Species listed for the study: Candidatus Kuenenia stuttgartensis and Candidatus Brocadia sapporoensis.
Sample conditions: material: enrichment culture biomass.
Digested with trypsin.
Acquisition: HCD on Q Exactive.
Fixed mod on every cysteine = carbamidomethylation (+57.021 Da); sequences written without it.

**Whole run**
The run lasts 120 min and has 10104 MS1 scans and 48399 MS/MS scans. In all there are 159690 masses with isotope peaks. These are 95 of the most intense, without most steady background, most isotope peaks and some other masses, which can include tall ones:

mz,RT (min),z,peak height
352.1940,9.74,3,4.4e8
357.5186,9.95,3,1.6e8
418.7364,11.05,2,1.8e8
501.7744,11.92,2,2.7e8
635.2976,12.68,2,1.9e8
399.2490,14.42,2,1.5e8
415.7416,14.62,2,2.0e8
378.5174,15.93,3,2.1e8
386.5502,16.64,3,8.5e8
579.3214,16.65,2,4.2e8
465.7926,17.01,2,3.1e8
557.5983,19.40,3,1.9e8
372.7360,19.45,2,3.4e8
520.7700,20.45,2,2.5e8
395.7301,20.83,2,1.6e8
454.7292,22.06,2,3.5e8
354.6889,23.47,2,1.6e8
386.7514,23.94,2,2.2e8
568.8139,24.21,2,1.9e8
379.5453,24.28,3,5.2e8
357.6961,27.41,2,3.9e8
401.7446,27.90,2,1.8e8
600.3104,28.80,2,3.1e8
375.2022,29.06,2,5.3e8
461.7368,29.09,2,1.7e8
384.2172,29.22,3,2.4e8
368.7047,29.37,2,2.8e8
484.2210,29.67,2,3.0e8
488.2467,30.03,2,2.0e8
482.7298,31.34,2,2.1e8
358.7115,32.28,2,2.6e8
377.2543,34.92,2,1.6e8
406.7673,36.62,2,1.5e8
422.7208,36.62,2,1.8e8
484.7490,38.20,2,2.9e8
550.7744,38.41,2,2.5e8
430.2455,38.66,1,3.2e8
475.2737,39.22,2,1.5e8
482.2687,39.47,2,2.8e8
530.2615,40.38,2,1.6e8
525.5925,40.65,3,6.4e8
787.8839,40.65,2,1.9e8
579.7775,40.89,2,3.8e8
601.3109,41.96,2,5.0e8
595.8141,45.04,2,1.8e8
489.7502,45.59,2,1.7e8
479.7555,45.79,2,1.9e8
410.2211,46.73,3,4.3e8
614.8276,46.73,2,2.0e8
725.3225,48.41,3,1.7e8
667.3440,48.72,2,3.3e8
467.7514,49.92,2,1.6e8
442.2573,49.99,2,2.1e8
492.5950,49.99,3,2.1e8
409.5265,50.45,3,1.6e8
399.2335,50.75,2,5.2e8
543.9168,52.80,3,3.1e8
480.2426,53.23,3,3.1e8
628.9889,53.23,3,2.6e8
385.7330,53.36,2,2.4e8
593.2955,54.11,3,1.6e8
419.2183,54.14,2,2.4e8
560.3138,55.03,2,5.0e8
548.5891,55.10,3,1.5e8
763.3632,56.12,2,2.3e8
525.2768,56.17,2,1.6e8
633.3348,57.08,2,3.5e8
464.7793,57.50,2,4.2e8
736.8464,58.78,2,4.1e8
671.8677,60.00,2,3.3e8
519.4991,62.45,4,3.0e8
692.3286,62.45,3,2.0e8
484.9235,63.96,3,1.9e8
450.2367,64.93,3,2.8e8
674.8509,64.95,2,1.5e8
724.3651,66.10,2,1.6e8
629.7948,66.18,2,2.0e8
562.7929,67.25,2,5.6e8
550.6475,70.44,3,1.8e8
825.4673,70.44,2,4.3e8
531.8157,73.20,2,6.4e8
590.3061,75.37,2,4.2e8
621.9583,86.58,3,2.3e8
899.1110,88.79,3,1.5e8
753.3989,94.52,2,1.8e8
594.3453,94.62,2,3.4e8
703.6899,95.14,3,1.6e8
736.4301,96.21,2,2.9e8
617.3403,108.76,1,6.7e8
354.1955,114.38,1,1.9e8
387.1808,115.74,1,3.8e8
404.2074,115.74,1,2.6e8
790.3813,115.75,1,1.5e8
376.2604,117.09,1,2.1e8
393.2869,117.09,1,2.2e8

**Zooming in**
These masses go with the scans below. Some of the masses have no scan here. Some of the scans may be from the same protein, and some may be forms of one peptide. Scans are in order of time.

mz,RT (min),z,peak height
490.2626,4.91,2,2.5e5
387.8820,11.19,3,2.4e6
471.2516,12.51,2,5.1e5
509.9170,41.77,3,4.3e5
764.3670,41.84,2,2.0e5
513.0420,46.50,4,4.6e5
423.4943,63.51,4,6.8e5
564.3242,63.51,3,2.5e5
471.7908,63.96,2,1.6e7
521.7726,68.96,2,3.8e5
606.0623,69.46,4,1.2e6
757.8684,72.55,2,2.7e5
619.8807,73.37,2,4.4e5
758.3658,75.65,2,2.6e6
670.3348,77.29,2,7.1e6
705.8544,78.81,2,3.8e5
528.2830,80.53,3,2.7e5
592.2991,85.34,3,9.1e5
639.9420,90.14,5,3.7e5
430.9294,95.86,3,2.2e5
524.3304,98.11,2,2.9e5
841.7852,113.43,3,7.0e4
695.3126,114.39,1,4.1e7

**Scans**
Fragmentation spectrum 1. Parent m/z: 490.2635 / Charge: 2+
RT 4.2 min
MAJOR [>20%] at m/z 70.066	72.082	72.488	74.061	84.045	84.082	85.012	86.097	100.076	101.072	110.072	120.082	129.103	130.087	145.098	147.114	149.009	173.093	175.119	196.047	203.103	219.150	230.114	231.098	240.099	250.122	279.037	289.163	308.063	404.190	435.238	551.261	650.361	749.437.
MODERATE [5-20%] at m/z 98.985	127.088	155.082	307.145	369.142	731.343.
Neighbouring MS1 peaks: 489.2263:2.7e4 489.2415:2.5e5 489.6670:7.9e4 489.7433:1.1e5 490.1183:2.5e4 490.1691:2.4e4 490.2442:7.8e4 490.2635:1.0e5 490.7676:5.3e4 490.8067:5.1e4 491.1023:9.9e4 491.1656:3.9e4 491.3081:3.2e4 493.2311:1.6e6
Interpretation: TEVSKPYR
Posterior probability: 60%
Also possible: none
Source protein: Strongly similar to NADH dehydrogenase I chain C/D (nuoCD, Q1Q758, Kuenenia stuttgartiensis), if the peptide is right
Annotated peaks:
| m/z | ion |
|---|---|
| 175.119 | y1 |
| 435.238 | y3 |
| 650.361 | y5 |
| 749.437 | y6 |
| 231.098 | b2 |
| 74.061 | a1 |
| 203.103 | a2 |
| 70.066 | Imm-P |
| 72.082 | Imm-V |
| 84.045 | Imm-E-18 |
| 84.082 | Imm-K-17 |

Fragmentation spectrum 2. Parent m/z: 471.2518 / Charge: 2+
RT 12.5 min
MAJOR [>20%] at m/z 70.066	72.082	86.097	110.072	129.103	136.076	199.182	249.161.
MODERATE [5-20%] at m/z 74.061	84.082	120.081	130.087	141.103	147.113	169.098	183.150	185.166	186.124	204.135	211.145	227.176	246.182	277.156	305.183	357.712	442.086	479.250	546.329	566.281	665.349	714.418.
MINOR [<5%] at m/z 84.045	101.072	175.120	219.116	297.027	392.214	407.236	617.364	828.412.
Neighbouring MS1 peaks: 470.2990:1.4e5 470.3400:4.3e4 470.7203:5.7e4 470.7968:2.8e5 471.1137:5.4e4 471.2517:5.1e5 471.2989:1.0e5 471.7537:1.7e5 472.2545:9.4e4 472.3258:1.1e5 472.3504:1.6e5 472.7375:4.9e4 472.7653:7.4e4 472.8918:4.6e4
Interpretation: IYVSSSTGK
Posterior probability: 99%
Also possible: none
Source protein: Cobalt-zinc-cadmium resistance protein CzcA (czcA, Q1Q4X2, Kuenenia stuttgartiensis)
Annotated peaks:
| m/z | ion |
|---|---|
| 147.113 | y1 |
| 204.135 | y2 |
| 305.183 | y3 |
| 392.214 | y4 |
| 479.250 | y5 |
| 566.281 | y6 |
| 665.349 | y7 |
| 828.412 | y8 |
| 277.156 | b2 |
| 129.103 | y1-18 |
| 130.087 | y1-17 |
| 186.124 | y2-18 |
| 249.161 | a2 |
| 72.082 | Imm-V |
| 74.061 | Imm-T |
| 84.082 | Imm-K-17 |
| 86.097 | Imm-L/I |
| 136.076 | Imm-Y |

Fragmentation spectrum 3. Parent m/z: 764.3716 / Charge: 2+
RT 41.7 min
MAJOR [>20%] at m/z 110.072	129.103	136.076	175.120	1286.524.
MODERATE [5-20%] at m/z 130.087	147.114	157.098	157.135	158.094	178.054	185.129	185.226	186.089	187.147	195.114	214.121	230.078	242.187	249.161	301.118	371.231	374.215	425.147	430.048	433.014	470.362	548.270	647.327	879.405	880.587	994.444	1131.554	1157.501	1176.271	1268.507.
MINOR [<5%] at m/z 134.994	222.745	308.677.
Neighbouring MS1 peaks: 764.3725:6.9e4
Interpretation: LKEYDTMVMQNR
Posterior probability: 95%
Also possible: none
Source protein: Strongly similar to NADH dehydrogenase I chain C/D (nuoCD, Q1Q758, Kuenenia stuttgartiensis)
Annotated peaks:
| m/z | ion |
|---|---|
| 175.120 | y1 |
| 548.270 | y4 |
| 647.327 | y5 |
| 879.405 | y7 |
| 994.444 | y8 |
| 1157.501 | y9 |
| 242.187 | b2 |
| 371.231 | b3 |
| 158.094 | y1-17 |
| 136.076 | Imm-Y |

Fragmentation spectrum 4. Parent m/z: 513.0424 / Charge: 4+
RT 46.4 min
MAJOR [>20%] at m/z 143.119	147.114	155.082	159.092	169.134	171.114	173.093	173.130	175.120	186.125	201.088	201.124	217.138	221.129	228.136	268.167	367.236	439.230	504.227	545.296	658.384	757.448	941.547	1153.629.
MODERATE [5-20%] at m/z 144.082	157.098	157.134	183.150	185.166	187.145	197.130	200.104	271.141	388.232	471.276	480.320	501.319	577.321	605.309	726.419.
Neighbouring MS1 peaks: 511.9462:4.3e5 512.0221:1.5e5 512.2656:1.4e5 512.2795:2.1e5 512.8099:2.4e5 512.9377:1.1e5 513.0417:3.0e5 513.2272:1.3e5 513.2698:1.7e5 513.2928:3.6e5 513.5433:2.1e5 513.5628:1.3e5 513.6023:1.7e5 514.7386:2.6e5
Interpretation: AVAEAGVIGKPDPERGEIIK
Posterior probability: 90%
Also possible: none
Source protein: acetate--CoA ligase (acsA_1, A0A2C9CIE3, Kuenenia stuttgartiensis)
Annotated peaks:
| m/z | ion |
|---|---|
| 147.114 | y1 |
| 187.145 | y3^2 |
| 941.547 | y8 |
| 471.276 | y8^2 |
| 1153.629 | y10 |
| 577.321 | y10^2 |
| 726.419 | y13^2 |
| 171.114 | b2 |
| 143.119 | a2 |
| 228.136 | int(AGV) |

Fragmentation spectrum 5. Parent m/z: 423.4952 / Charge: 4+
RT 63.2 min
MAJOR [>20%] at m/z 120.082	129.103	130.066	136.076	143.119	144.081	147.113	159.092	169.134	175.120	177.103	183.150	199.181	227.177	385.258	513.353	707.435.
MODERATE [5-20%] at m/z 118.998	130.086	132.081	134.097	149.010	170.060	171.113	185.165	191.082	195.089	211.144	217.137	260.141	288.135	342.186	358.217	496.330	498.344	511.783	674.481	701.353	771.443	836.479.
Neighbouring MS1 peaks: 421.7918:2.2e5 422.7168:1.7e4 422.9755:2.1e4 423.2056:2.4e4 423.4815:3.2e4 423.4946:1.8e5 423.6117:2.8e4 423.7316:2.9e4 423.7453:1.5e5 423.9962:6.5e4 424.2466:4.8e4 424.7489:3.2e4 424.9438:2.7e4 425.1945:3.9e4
Interpretation: ILMPLTWEGHPLRK
Posterior probability: 99%
Also possible: none
Source protein: Strongly similar to NADH dehydrogenase I chain C/D (nuoCD, Q1Q758, Kuenenia stuttgartiensis)
Annotated peaks:
| m/z | ion |
|---|---|
| 147.113 | y1 |
| 513.353 | y4 |
| 707.435 | y6 |
| 836.479 | y7 |
| 511.783 | y8^2 |
| 227.177 | b2 |
| 358.217 | b3 |
| 129.103 | y1-18 |
| 130.086 | y1-17 |
| 496.330 | y4-17 |
| 199.181 | a2 |
| 342.186 | int(LMP) |
| 159.092 | Imm-W |

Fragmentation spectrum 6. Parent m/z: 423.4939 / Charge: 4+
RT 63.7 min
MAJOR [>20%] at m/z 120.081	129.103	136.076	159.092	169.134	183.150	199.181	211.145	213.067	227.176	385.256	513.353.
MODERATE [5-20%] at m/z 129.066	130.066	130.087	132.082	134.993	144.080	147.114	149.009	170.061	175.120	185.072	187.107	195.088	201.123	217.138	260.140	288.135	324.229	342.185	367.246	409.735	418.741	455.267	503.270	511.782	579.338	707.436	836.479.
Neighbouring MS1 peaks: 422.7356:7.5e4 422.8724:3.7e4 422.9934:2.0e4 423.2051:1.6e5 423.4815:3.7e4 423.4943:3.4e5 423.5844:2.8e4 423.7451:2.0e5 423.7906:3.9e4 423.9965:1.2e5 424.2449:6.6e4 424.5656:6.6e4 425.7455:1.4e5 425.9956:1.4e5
Same precursor as scan 5 and at about the same time. Recurring here: that scan's b2, y1, y4, y6, y7 and y8^2.
Interpretation: ILMPLTWEGHPLRK
Posterior probability: 99%
Also possible: none
Source protein: Strongly similar to NADH dehydrogenase I chain C/D (nuoCD, Q1Q758, Kuenenia stuttgartiensis)
Annotated peaks:
| m/z | ion |
|---|---|
| 147.114 | y1 |
| 513.353 | y4 |
| 707.436 | y6 |
| 836.479 | y7 |
| 418.741 | y7^2 |
| 511.782 | y8^2 |
| 227.176 | b2 |
| 455.267 | b4 |
| 129.103 | y1-18 |
| 130.087 | y1-17 |
| 409.735 | y7-18^2 |
| 503.270 | y8-17^2 |
| 199.181 | a2 |
| 342.185 | int(LMP) |
| 367.246 | int(PLR) |
| 159.092 | Imm-W |

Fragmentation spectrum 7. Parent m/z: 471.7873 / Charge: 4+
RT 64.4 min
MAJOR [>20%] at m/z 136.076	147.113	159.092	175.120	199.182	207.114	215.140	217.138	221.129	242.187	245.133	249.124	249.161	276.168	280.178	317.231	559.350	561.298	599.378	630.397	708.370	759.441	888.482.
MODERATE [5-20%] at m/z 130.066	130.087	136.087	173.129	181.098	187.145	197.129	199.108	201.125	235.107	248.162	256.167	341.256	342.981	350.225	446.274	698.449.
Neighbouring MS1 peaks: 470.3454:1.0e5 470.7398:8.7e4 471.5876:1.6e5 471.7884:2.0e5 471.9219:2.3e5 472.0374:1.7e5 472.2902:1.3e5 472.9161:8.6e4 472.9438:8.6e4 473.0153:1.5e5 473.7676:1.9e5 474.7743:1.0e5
Interpretation: IKVPLKGEYPSLPTITK
Posterior probability: 80%
Also possible: none
Source protein: Strongly similar to NADH dehydrogenase I chain C/D (nuoCD, Q1Q758, Kuenenia stuttgartiensis), if the peptide is right
Annotated peaks:
| m/z | ion |
|---|---|
| 147.113 | y1 |
| 248.162 | y2 |
| 559.350 | y5 |
| 280.178 | y5^2 |
| 242.187 | b2 |
| 341.256 | b3 |
| 130.087 | y1-17 |
| 136.076 | Imm-Y |

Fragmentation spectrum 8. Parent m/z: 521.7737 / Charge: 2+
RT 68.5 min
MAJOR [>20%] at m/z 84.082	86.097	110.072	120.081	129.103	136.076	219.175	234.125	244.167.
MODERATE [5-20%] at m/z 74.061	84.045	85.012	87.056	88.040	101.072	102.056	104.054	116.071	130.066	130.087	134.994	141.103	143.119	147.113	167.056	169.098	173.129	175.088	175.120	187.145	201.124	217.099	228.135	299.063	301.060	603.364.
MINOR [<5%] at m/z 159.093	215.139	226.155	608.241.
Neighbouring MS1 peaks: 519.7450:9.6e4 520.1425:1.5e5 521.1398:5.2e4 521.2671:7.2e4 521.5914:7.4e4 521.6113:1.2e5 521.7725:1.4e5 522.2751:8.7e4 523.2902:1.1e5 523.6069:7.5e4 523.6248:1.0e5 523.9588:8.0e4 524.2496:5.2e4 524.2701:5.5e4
Interpretation: not identified

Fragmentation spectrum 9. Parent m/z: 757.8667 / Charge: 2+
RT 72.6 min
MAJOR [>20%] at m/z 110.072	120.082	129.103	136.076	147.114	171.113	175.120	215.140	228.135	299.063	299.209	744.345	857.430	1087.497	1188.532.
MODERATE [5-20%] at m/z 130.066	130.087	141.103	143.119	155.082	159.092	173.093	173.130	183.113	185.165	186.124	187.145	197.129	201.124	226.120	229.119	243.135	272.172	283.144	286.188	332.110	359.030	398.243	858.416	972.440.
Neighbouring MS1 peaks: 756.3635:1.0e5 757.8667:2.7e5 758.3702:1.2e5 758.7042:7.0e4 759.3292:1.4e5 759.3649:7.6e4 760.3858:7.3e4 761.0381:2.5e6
Interpretation: IGGVTDDLPNGWDR
Posterior probability: 99%
Also possible: none
Source protein: Strongly similar to NADH dehydrogenase I chain C/D (nuoCD, Q1Q758, Kuenenia stuttgartiensis)
Annotated peaks:
| m/z | ion |
|---|---|
| 175.120 | y1 |
| 744.345 | y6 |
| 857.430 | y7 |
| 1188.532 | y10 |
| 171.113 | b2 |
| 228.135 | b3 |
| 143.119 | a2 |
| 332.110 | int(TDD) |
| 159.092 | Imm-W |

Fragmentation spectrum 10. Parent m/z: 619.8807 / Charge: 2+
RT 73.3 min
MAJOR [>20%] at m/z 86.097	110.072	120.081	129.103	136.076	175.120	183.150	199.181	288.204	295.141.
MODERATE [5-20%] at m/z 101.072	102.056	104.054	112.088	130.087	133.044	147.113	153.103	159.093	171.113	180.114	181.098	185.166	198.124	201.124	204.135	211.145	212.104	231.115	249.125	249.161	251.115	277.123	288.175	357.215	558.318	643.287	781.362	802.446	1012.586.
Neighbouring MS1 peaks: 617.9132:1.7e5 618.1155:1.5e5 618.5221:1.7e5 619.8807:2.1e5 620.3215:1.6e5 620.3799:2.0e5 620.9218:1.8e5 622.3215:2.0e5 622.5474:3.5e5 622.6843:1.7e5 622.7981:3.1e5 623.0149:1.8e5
Interpretation: LIPLTQVADIR
Posterior probability: 90%
Also possible: none
Source protein: Cobalt-zinc-cadmium resistance protein CzcA (czcA, Q1Q4X2, Kuenenia stuttgartiensis)
Annotated peaks:
| m/z | ion |
|---|---|
| 175.120 | y1 |
| 288.204 | y2 |
| 802.446 | y7 |
| 1012.586 | y9 |
| 199.181 | a2 |
| 86.097 | Imm-L/I |
| 101.072 | Imm-Q |
| 112.088 | Imm-R-17 |

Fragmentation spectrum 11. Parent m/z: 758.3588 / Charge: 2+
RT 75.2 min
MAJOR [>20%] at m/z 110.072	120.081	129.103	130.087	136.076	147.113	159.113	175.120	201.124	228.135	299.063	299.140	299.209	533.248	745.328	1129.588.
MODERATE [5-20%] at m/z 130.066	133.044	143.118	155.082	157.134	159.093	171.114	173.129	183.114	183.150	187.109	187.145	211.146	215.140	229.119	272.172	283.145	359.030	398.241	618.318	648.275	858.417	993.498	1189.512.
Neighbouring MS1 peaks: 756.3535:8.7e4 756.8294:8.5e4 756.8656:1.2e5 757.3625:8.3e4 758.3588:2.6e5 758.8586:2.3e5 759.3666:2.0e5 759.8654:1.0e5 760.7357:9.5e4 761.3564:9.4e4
Against scan 9, this peptide measures about 0.98 Da heavier. Recurring here: scan 9's b2, b3 and y1. Shifted by that mass: scan 9's y6 to 745.328, y7 to 858.417, y10 to 1189.512.
Interpretation: IGGVTDDLPN(deam)GWDR
Posterior probability: 99%
Also possible: none
Source protein: Strongly similar to NADH dehydrogenase I chain C/D (nuoCD, Q1Q758, Kuenenia stuttgartiensis)
Annotated peaks:
| m/z | ion |
|---|---|
| 175.120 | y1 |
| 533.248 | y4 |
| 648.275 | y5 |
| 745.328 | y6 |
| 858.417 | y7 |
| 1189.512 | y10 |
| 171.114 | b2 |
| 228.135 | b3 |
| 143.118 | a2 |
| 159.093 | Imm-W |

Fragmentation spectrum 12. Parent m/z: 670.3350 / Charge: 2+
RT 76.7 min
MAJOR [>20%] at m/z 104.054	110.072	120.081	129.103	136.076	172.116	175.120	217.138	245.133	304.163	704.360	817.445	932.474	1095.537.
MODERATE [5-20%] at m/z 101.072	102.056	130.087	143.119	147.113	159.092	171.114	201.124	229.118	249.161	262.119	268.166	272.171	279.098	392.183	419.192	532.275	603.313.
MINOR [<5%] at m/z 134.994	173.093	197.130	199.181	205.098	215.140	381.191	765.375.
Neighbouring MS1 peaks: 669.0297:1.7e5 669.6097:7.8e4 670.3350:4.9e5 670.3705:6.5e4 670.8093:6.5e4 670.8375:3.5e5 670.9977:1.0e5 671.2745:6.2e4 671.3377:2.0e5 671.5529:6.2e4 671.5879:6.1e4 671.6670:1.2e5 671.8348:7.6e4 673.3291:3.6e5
Interpretation: MLYDLTAIDER
Posterior probability: 99%
Also possible: none
Source protein: Strongly similar to NADH dehydrogenase I chain C/D (nuoCD, Q1Q758, Kuenenia stuttgartiensis)
Annotated peaks:
| m/z | ion |
|---|---|
| 175.120 | y1 |
| 304.163 | y2 |
| 419.192 | y3 |
| 532.275 | y4 |
| 603.313 | y5 |
| 704.360 | y6 |
| 817.445 | y7 |
| 932.474 | y8 |
| 1095.537 | y9 |
| 245.133 | b2 |
| 217.138 | a2 |
| 173.093 | int(TA) |
| 197.130 | int(LT-18) |
| 201.124 | int(DL-28) |
| 215.140 | int(LT) |
| 229.118 | int(DL) |
| 279.098 | int(YD) |
| 392.183 | int(LYD) |
| 102.056 | Imm-E |
| 104.054 | Imm-M |
| 136.076 | Imm-Y |

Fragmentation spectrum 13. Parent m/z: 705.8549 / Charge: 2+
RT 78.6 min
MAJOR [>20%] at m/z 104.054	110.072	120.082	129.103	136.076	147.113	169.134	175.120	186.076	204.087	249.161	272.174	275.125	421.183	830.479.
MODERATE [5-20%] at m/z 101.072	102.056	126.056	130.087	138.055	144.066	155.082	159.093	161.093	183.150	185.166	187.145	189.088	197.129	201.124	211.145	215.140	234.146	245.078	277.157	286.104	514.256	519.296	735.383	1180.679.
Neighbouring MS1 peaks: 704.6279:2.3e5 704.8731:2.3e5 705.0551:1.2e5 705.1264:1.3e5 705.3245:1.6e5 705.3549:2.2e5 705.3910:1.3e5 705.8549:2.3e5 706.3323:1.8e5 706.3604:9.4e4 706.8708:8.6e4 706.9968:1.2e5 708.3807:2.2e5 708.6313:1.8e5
Interpretation: TSDEFPTIWVSK picked at isotope +1
Posterior probability: 90%
Also possible: none
Source protein: Strongly similar to NADH dehydrogenase I chain C/D (nuoCD, Q1Q758, Kuenenia stuttgartiensis)
Annotated peaks:
| m/z | ion |
|---|---|
| 147.113 | y1 |
| 234.146 | y2 |
| 519.296 | y4 |
| 830.479 | y7 |
| 189.088 | b2 |
| 129.103 | y1-18 |
| 130.087 | y1-17 |
| 286.104 | b3-18 |
| 161.093 | a2 |
| 102.056 | Imm-E |
| 120.082 | Imm-F |
| 159.093 | Imm-W |

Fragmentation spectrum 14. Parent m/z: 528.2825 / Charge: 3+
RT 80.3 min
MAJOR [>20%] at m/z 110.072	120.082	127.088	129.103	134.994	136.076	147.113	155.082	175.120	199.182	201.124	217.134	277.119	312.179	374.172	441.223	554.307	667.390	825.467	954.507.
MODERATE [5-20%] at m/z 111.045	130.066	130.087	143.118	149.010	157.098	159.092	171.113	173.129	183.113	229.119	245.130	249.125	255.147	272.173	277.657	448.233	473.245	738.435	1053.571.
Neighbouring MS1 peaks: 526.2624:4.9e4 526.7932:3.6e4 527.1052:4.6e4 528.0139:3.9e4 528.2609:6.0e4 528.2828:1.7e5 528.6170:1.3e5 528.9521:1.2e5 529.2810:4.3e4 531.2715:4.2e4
Interpretation: VGPFEVESALLEHR
Posterior probability: 99%
Also possible: none
Source protein: acetate--CoA ligase (acsA_1, A0A2C9CIE3, Kuenenia stuttgartiensis)
Annotated peaks:
| m/z | ion |
|---|---|
| 175.120 | y1 |
| 312.179 | y2 |
| 441.223 | y3 |
| 554.307 | y4 |
| 277.657 | y4^2 |
| 667.390 | y5 |
| 738.435 | y6 |
| 825.467 | y7 |
| 954.507 | y8 |
| 1053.571 | y9 |
| 157.098 | b2 |
| 129.103 | a2 |
| 127.088 | int(GP-28) |
| 155.082 | int(GP) |
| 201.124 | int(EV-28) |
| 217.134 | int(PF-28) |
| 229.119 | int(EV) |
| 245.130 | int(PF) |
| 249.125 | int(FE-28) |
| 277.119 | int(FE) |
| 374.172 | int(PFE) |
| 473.245 | int(PFEV) |
| 110.072 | Imm-H |
| 120.082 | Imm-F |

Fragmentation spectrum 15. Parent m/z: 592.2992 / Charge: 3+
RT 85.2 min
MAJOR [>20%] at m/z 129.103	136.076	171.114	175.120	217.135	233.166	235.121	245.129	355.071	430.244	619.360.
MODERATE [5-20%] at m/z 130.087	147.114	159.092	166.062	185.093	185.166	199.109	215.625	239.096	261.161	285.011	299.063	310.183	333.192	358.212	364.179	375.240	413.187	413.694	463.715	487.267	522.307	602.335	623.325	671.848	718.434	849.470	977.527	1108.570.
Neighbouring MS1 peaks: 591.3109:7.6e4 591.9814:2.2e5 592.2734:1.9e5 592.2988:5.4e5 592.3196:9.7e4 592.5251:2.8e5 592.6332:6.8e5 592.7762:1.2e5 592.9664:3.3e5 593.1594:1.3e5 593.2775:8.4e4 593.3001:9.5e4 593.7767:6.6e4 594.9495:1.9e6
Interpretation: TPSFPHMQMVPFISR
Posterior probability: 99%
Also possible: none
Source protein: Strongly similar to NADH dehydrogenase I chain C/D (nuoCD, Q1Q758, Kuenenia stuttgartiensis)
Annotated peaks:
| m/z | ion |
|---|---|
| 175.120 | y1 |
| 375.240 | y3 |
| 522.307 | y4 |
| 619.360 | y5 |
| 310.183 | y5^2 |
| 718.434 | y6 |
| 849.470 | y7 |
| 977.527 | y8 |
| 1108.570 | y9 |
| 623.325 | y10^2 |
| 671.848 | y11^2 |
| 199.109 | b2 |
| 463.715 | b8^2 |
| 245.129 | y2-17 |
| 358.212 | y3-17 |
| 602.335 | y5-17 |
| 171.114 | a2 |
| 185.093 | int(PS) |
| 233.166 | int(FI-28) |
| 235.121 | int(PH) |
| 261.161 | int(FI) |

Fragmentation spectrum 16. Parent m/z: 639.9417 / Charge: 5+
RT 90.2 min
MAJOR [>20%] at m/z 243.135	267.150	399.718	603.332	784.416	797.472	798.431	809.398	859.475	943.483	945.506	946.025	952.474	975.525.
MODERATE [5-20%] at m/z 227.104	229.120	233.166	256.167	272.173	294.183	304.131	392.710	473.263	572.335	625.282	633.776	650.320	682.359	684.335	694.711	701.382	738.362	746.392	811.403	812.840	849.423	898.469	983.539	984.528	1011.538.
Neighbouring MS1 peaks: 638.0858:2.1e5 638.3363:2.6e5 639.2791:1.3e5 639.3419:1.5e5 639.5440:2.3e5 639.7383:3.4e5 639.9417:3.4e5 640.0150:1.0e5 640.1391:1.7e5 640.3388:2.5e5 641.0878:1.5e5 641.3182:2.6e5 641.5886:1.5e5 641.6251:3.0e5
Interpretation: AAIIDSEGNELPDGHHGILALKPGWPSMLR picked at isotope +1
Posterior probability: 55%
Also possible: none
Source protein: acetate--CoA ligase (acsA_1, A0A2C9CIE3, Kuenenia stuttgartiensis), if the peptide is right
Annotated peaks:
| m/z | ion |
|---|---|
| 603.332 | y5 |
| 943.483 | y8 |
| 694.711 | y19^3 |
| 256.167 | b3 |
| 984.528 | y18-17^2 |

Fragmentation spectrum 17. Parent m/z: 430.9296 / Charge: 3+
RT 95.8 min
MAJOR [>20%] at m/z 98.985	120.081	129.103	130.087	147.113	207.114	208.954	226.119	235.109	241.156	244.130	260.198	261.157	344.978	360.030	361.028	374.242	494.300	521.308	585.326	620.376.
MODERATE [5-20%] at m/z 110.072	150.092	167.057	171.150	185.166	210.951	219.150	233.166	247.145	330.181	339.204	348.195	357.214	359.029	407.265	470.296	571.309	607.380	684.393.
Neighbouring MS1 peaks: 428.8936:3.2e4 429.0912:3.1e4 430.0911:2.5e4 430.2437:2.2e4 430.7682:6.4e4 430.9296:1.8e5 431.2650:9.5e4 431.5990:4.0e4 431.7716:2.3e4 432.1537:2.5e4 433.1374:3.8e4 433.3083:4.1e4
Interpretation: DKLIDVISFLK
Posterior probability: 99%
Also possible: none
Source protein: Strongly similar to NADH dehydrogenase I chain C/D (nuoCD, Q1Q758, Kuenenia stuttgartiensis)
Annotated peaks:
| m/z | ion |
|---|---|
| 147.113 | y1 |
| 260.198 | y2 |
| 407.265 | y3 |
| 494.300 | y4 |
| 607.380 | y5 |
| 244.130 | b2 |
| 357.214 | b3 |
| 470.296 | b4 |
| 585.326 | b5 |
| 684.393 | b6 |
| 129.103 | y1-18 |
| 130.087 | y1-17 |
| 226.119 | b2-18 |
| 339.204 | b3-18 |
| 330.181 | int(ISF-18) |
| 348.195 | int(ISF) |
| 120.081 | Imm-F |

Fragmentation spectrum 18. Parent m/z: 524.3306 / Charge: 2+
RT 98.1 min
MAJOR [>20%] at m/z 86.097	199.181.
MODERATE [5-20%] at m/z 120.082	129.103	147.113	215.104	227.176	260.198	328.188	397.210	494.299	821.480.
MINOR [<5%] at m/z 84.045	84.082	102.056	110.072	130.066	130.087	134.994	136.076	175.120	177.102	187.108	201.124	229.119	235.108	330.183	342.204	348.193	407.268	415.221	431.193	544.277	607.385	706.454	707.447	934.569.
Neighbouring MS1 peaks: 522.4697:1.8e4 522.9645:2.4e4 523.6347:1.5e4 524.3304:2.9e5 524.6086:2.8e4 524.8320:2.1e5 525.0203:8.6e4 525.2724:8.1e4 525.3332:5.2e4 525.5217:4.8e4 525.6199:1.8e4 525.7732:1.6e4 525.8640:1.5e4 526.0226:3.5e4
Against scan 17, the neutral mass is about 243.12 Da lighter. Shared peaks include that scan's y1, y2, y3, y4 and y5. Moved by the same mass: that scan's b4 to 227.176 (b2 here), b5 to 342.204 (b3 here).
Interpretation: LIDVISFLK
Posterior probability: 99%
Also possible: none
Source protein: Strongly similar to NADH dehydrogenase I chain C/D (nuoCD, Q1Q758, Kuenenia stuttgartiensis)
Annotated peaks:
| m/z | ion |
|---|---|
| 147.113 | y1 |
| 260.198 | y2 |
| 407.268 | y3 |
| 494.299 | y4 |
| 607.385 | y5 |
| 706.454 | y6 |
| 821.480 | y7 |
| 934.569 | y8 |
| 227.176 | b2 |
| 342.204 | b3 |
| 129.103 | y1-18 |
| 130.087 | y1-17 |
| 199.181 | a2 |
| 187.108 | int(DV-28) |
| 201.124 | int(IS) |
| 215.104 | int(DV) |
| 229.119 | int(ID) |
| 235.108 | int(SF) |
| 328.188 | int(IDV) |
| 330.183 | int(ISF-18) |
| 348.193 | int(ISF) |
| 415.221 | int(DVIS) |
| 84.082 | Imm-K-17 |
| 86.097 | Imm-L/I |
| 120.082 | Imm-F |

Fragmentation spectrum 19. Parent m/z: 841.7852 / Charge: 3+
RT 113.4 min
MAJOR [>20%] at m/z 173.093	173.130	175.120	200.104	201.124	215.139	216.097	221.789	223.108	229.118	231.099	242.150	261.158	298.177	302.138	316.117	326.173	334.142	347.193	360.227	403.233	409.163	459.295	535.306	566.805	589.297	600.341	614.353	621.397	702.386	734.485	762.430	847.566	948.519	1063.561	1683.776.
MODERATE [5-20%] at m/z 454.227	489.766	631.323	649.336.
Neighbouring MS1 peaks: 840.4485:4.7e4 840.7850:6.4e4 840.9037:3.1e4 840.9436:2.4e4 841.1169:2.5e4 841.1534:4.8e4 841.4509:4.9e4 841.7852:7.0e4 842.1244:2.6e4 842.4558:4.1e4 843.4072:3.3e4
Interpretation: SYTVPDLLSILGSIDFVLADIDR picked at isotope +1
Posterior probability: 90%
Also possible: none
Source protein: Strongly similar to NADH dehydrogenase I chain C/D (nuoCD, Q1Q758, Kuenenia stuttgartiensis)
Annotated peaks:
| m/z | ion |
|---|---|
| 175.120 | y1 |
| 403.233 | y3 |
| 589.297 | y5 |
| 702.386 | y6 |
| 948.519 | y8 |
| 1063.561 | y9 |
| 334.142 | b3-18 |
| 223.108 | a2 |
| 298.177 | int(TVP) |
| 326.173 | int(PDL) |

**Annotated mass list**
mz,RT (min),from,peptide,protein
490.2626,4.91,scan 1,TEVSKPYR (uncertain),"nuoCD, if the peptide is right"
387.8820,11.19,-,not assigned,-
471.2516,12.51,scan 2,IYVSSSTGK,czcA
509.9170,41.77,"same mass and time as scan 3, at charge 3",LKEYDTMVMQNR,nuoCD
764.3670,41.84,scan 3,LKEYDTMVMQNR,nuoCD
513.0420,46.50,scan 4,AVAEAGVIGKPDPERGEIIK,acetate--CoA ligase (A0A2C9CIE3)
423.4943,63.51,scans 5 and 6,ILMPLTWEGHPLRK,nuoCD
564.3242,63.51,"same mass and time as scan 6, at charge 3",ILMPLTWEGHPLRK,nuoCD
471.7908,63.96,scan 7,IKVPLKGEYPSLPTITK (uncertain),"nuoCD, if the peptide is right"
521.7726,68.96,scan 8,not assigned,-
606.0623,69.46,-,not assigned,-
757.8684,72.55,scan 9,IGGVTDDLPNGWDR,nuoCD
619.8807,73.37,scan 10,LIPLTQVADIR,czcA
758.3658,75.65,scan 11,IGGVTDDLPN(deam)GWDR,nuoCD
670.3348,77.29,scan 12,MLYDLTAIDER,nuoCD
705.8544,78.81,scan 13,TSDEFPTIWVSK picked at isotope +1,nuoCD
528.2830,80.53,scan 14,VGPFEVESALLEHR,acetate--CoA ligase (A0A2C9CIE3)
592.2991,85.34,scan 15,TPSFPHMQMVPFISR,nuoCD
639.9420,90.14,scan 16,AAIIDSEGNELPDGHHGILALKPGWPSMLR picked at isotope +1 (uncertain),"acetate--CoA ligase (A0A2C9CIE3), if the peptide is right"
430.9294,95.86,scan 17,DKLIDVISFLK,nuoCD
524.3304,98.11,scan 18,LIDVISFLK,nuoCD
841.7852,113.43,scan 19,SYTVPDLLSILGSIDFVLADIDR picked at isotope +1,nuoCD
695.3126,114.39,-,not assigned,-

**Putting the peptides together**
- Scans 2 and 10: 2 peptides of Cobalt-zinc-cadmium resistance protein CzcA (czcA, Q1Q4X2, Kuenenia stuttgartiensis). These scans cover residues 801-820 of its 1069 residues.
- Scans 3, 5, 6, 9, 11, 12, 13, 15, 17, 18 and 19: 9 peptides of Strongly similar to NADH dehydrogenase I chain C/D (nuoCD, Q1Q758, Kuenenia stuttgartiensis). These scans cover residues 24-46, 55-65, 140-153, 347-360, 373-384 and 544-581 of its 581 residues. Scans 1 and 7 may belong here too.
- Scans 4 and 14: 2 peptides of acetate--CoA ligase (acsA_1, A0A2C9CIE3, Kuenenia stuttgartiensis). These scans cover residues 471-504 of its 576 residues. Scan 16 may belong here too.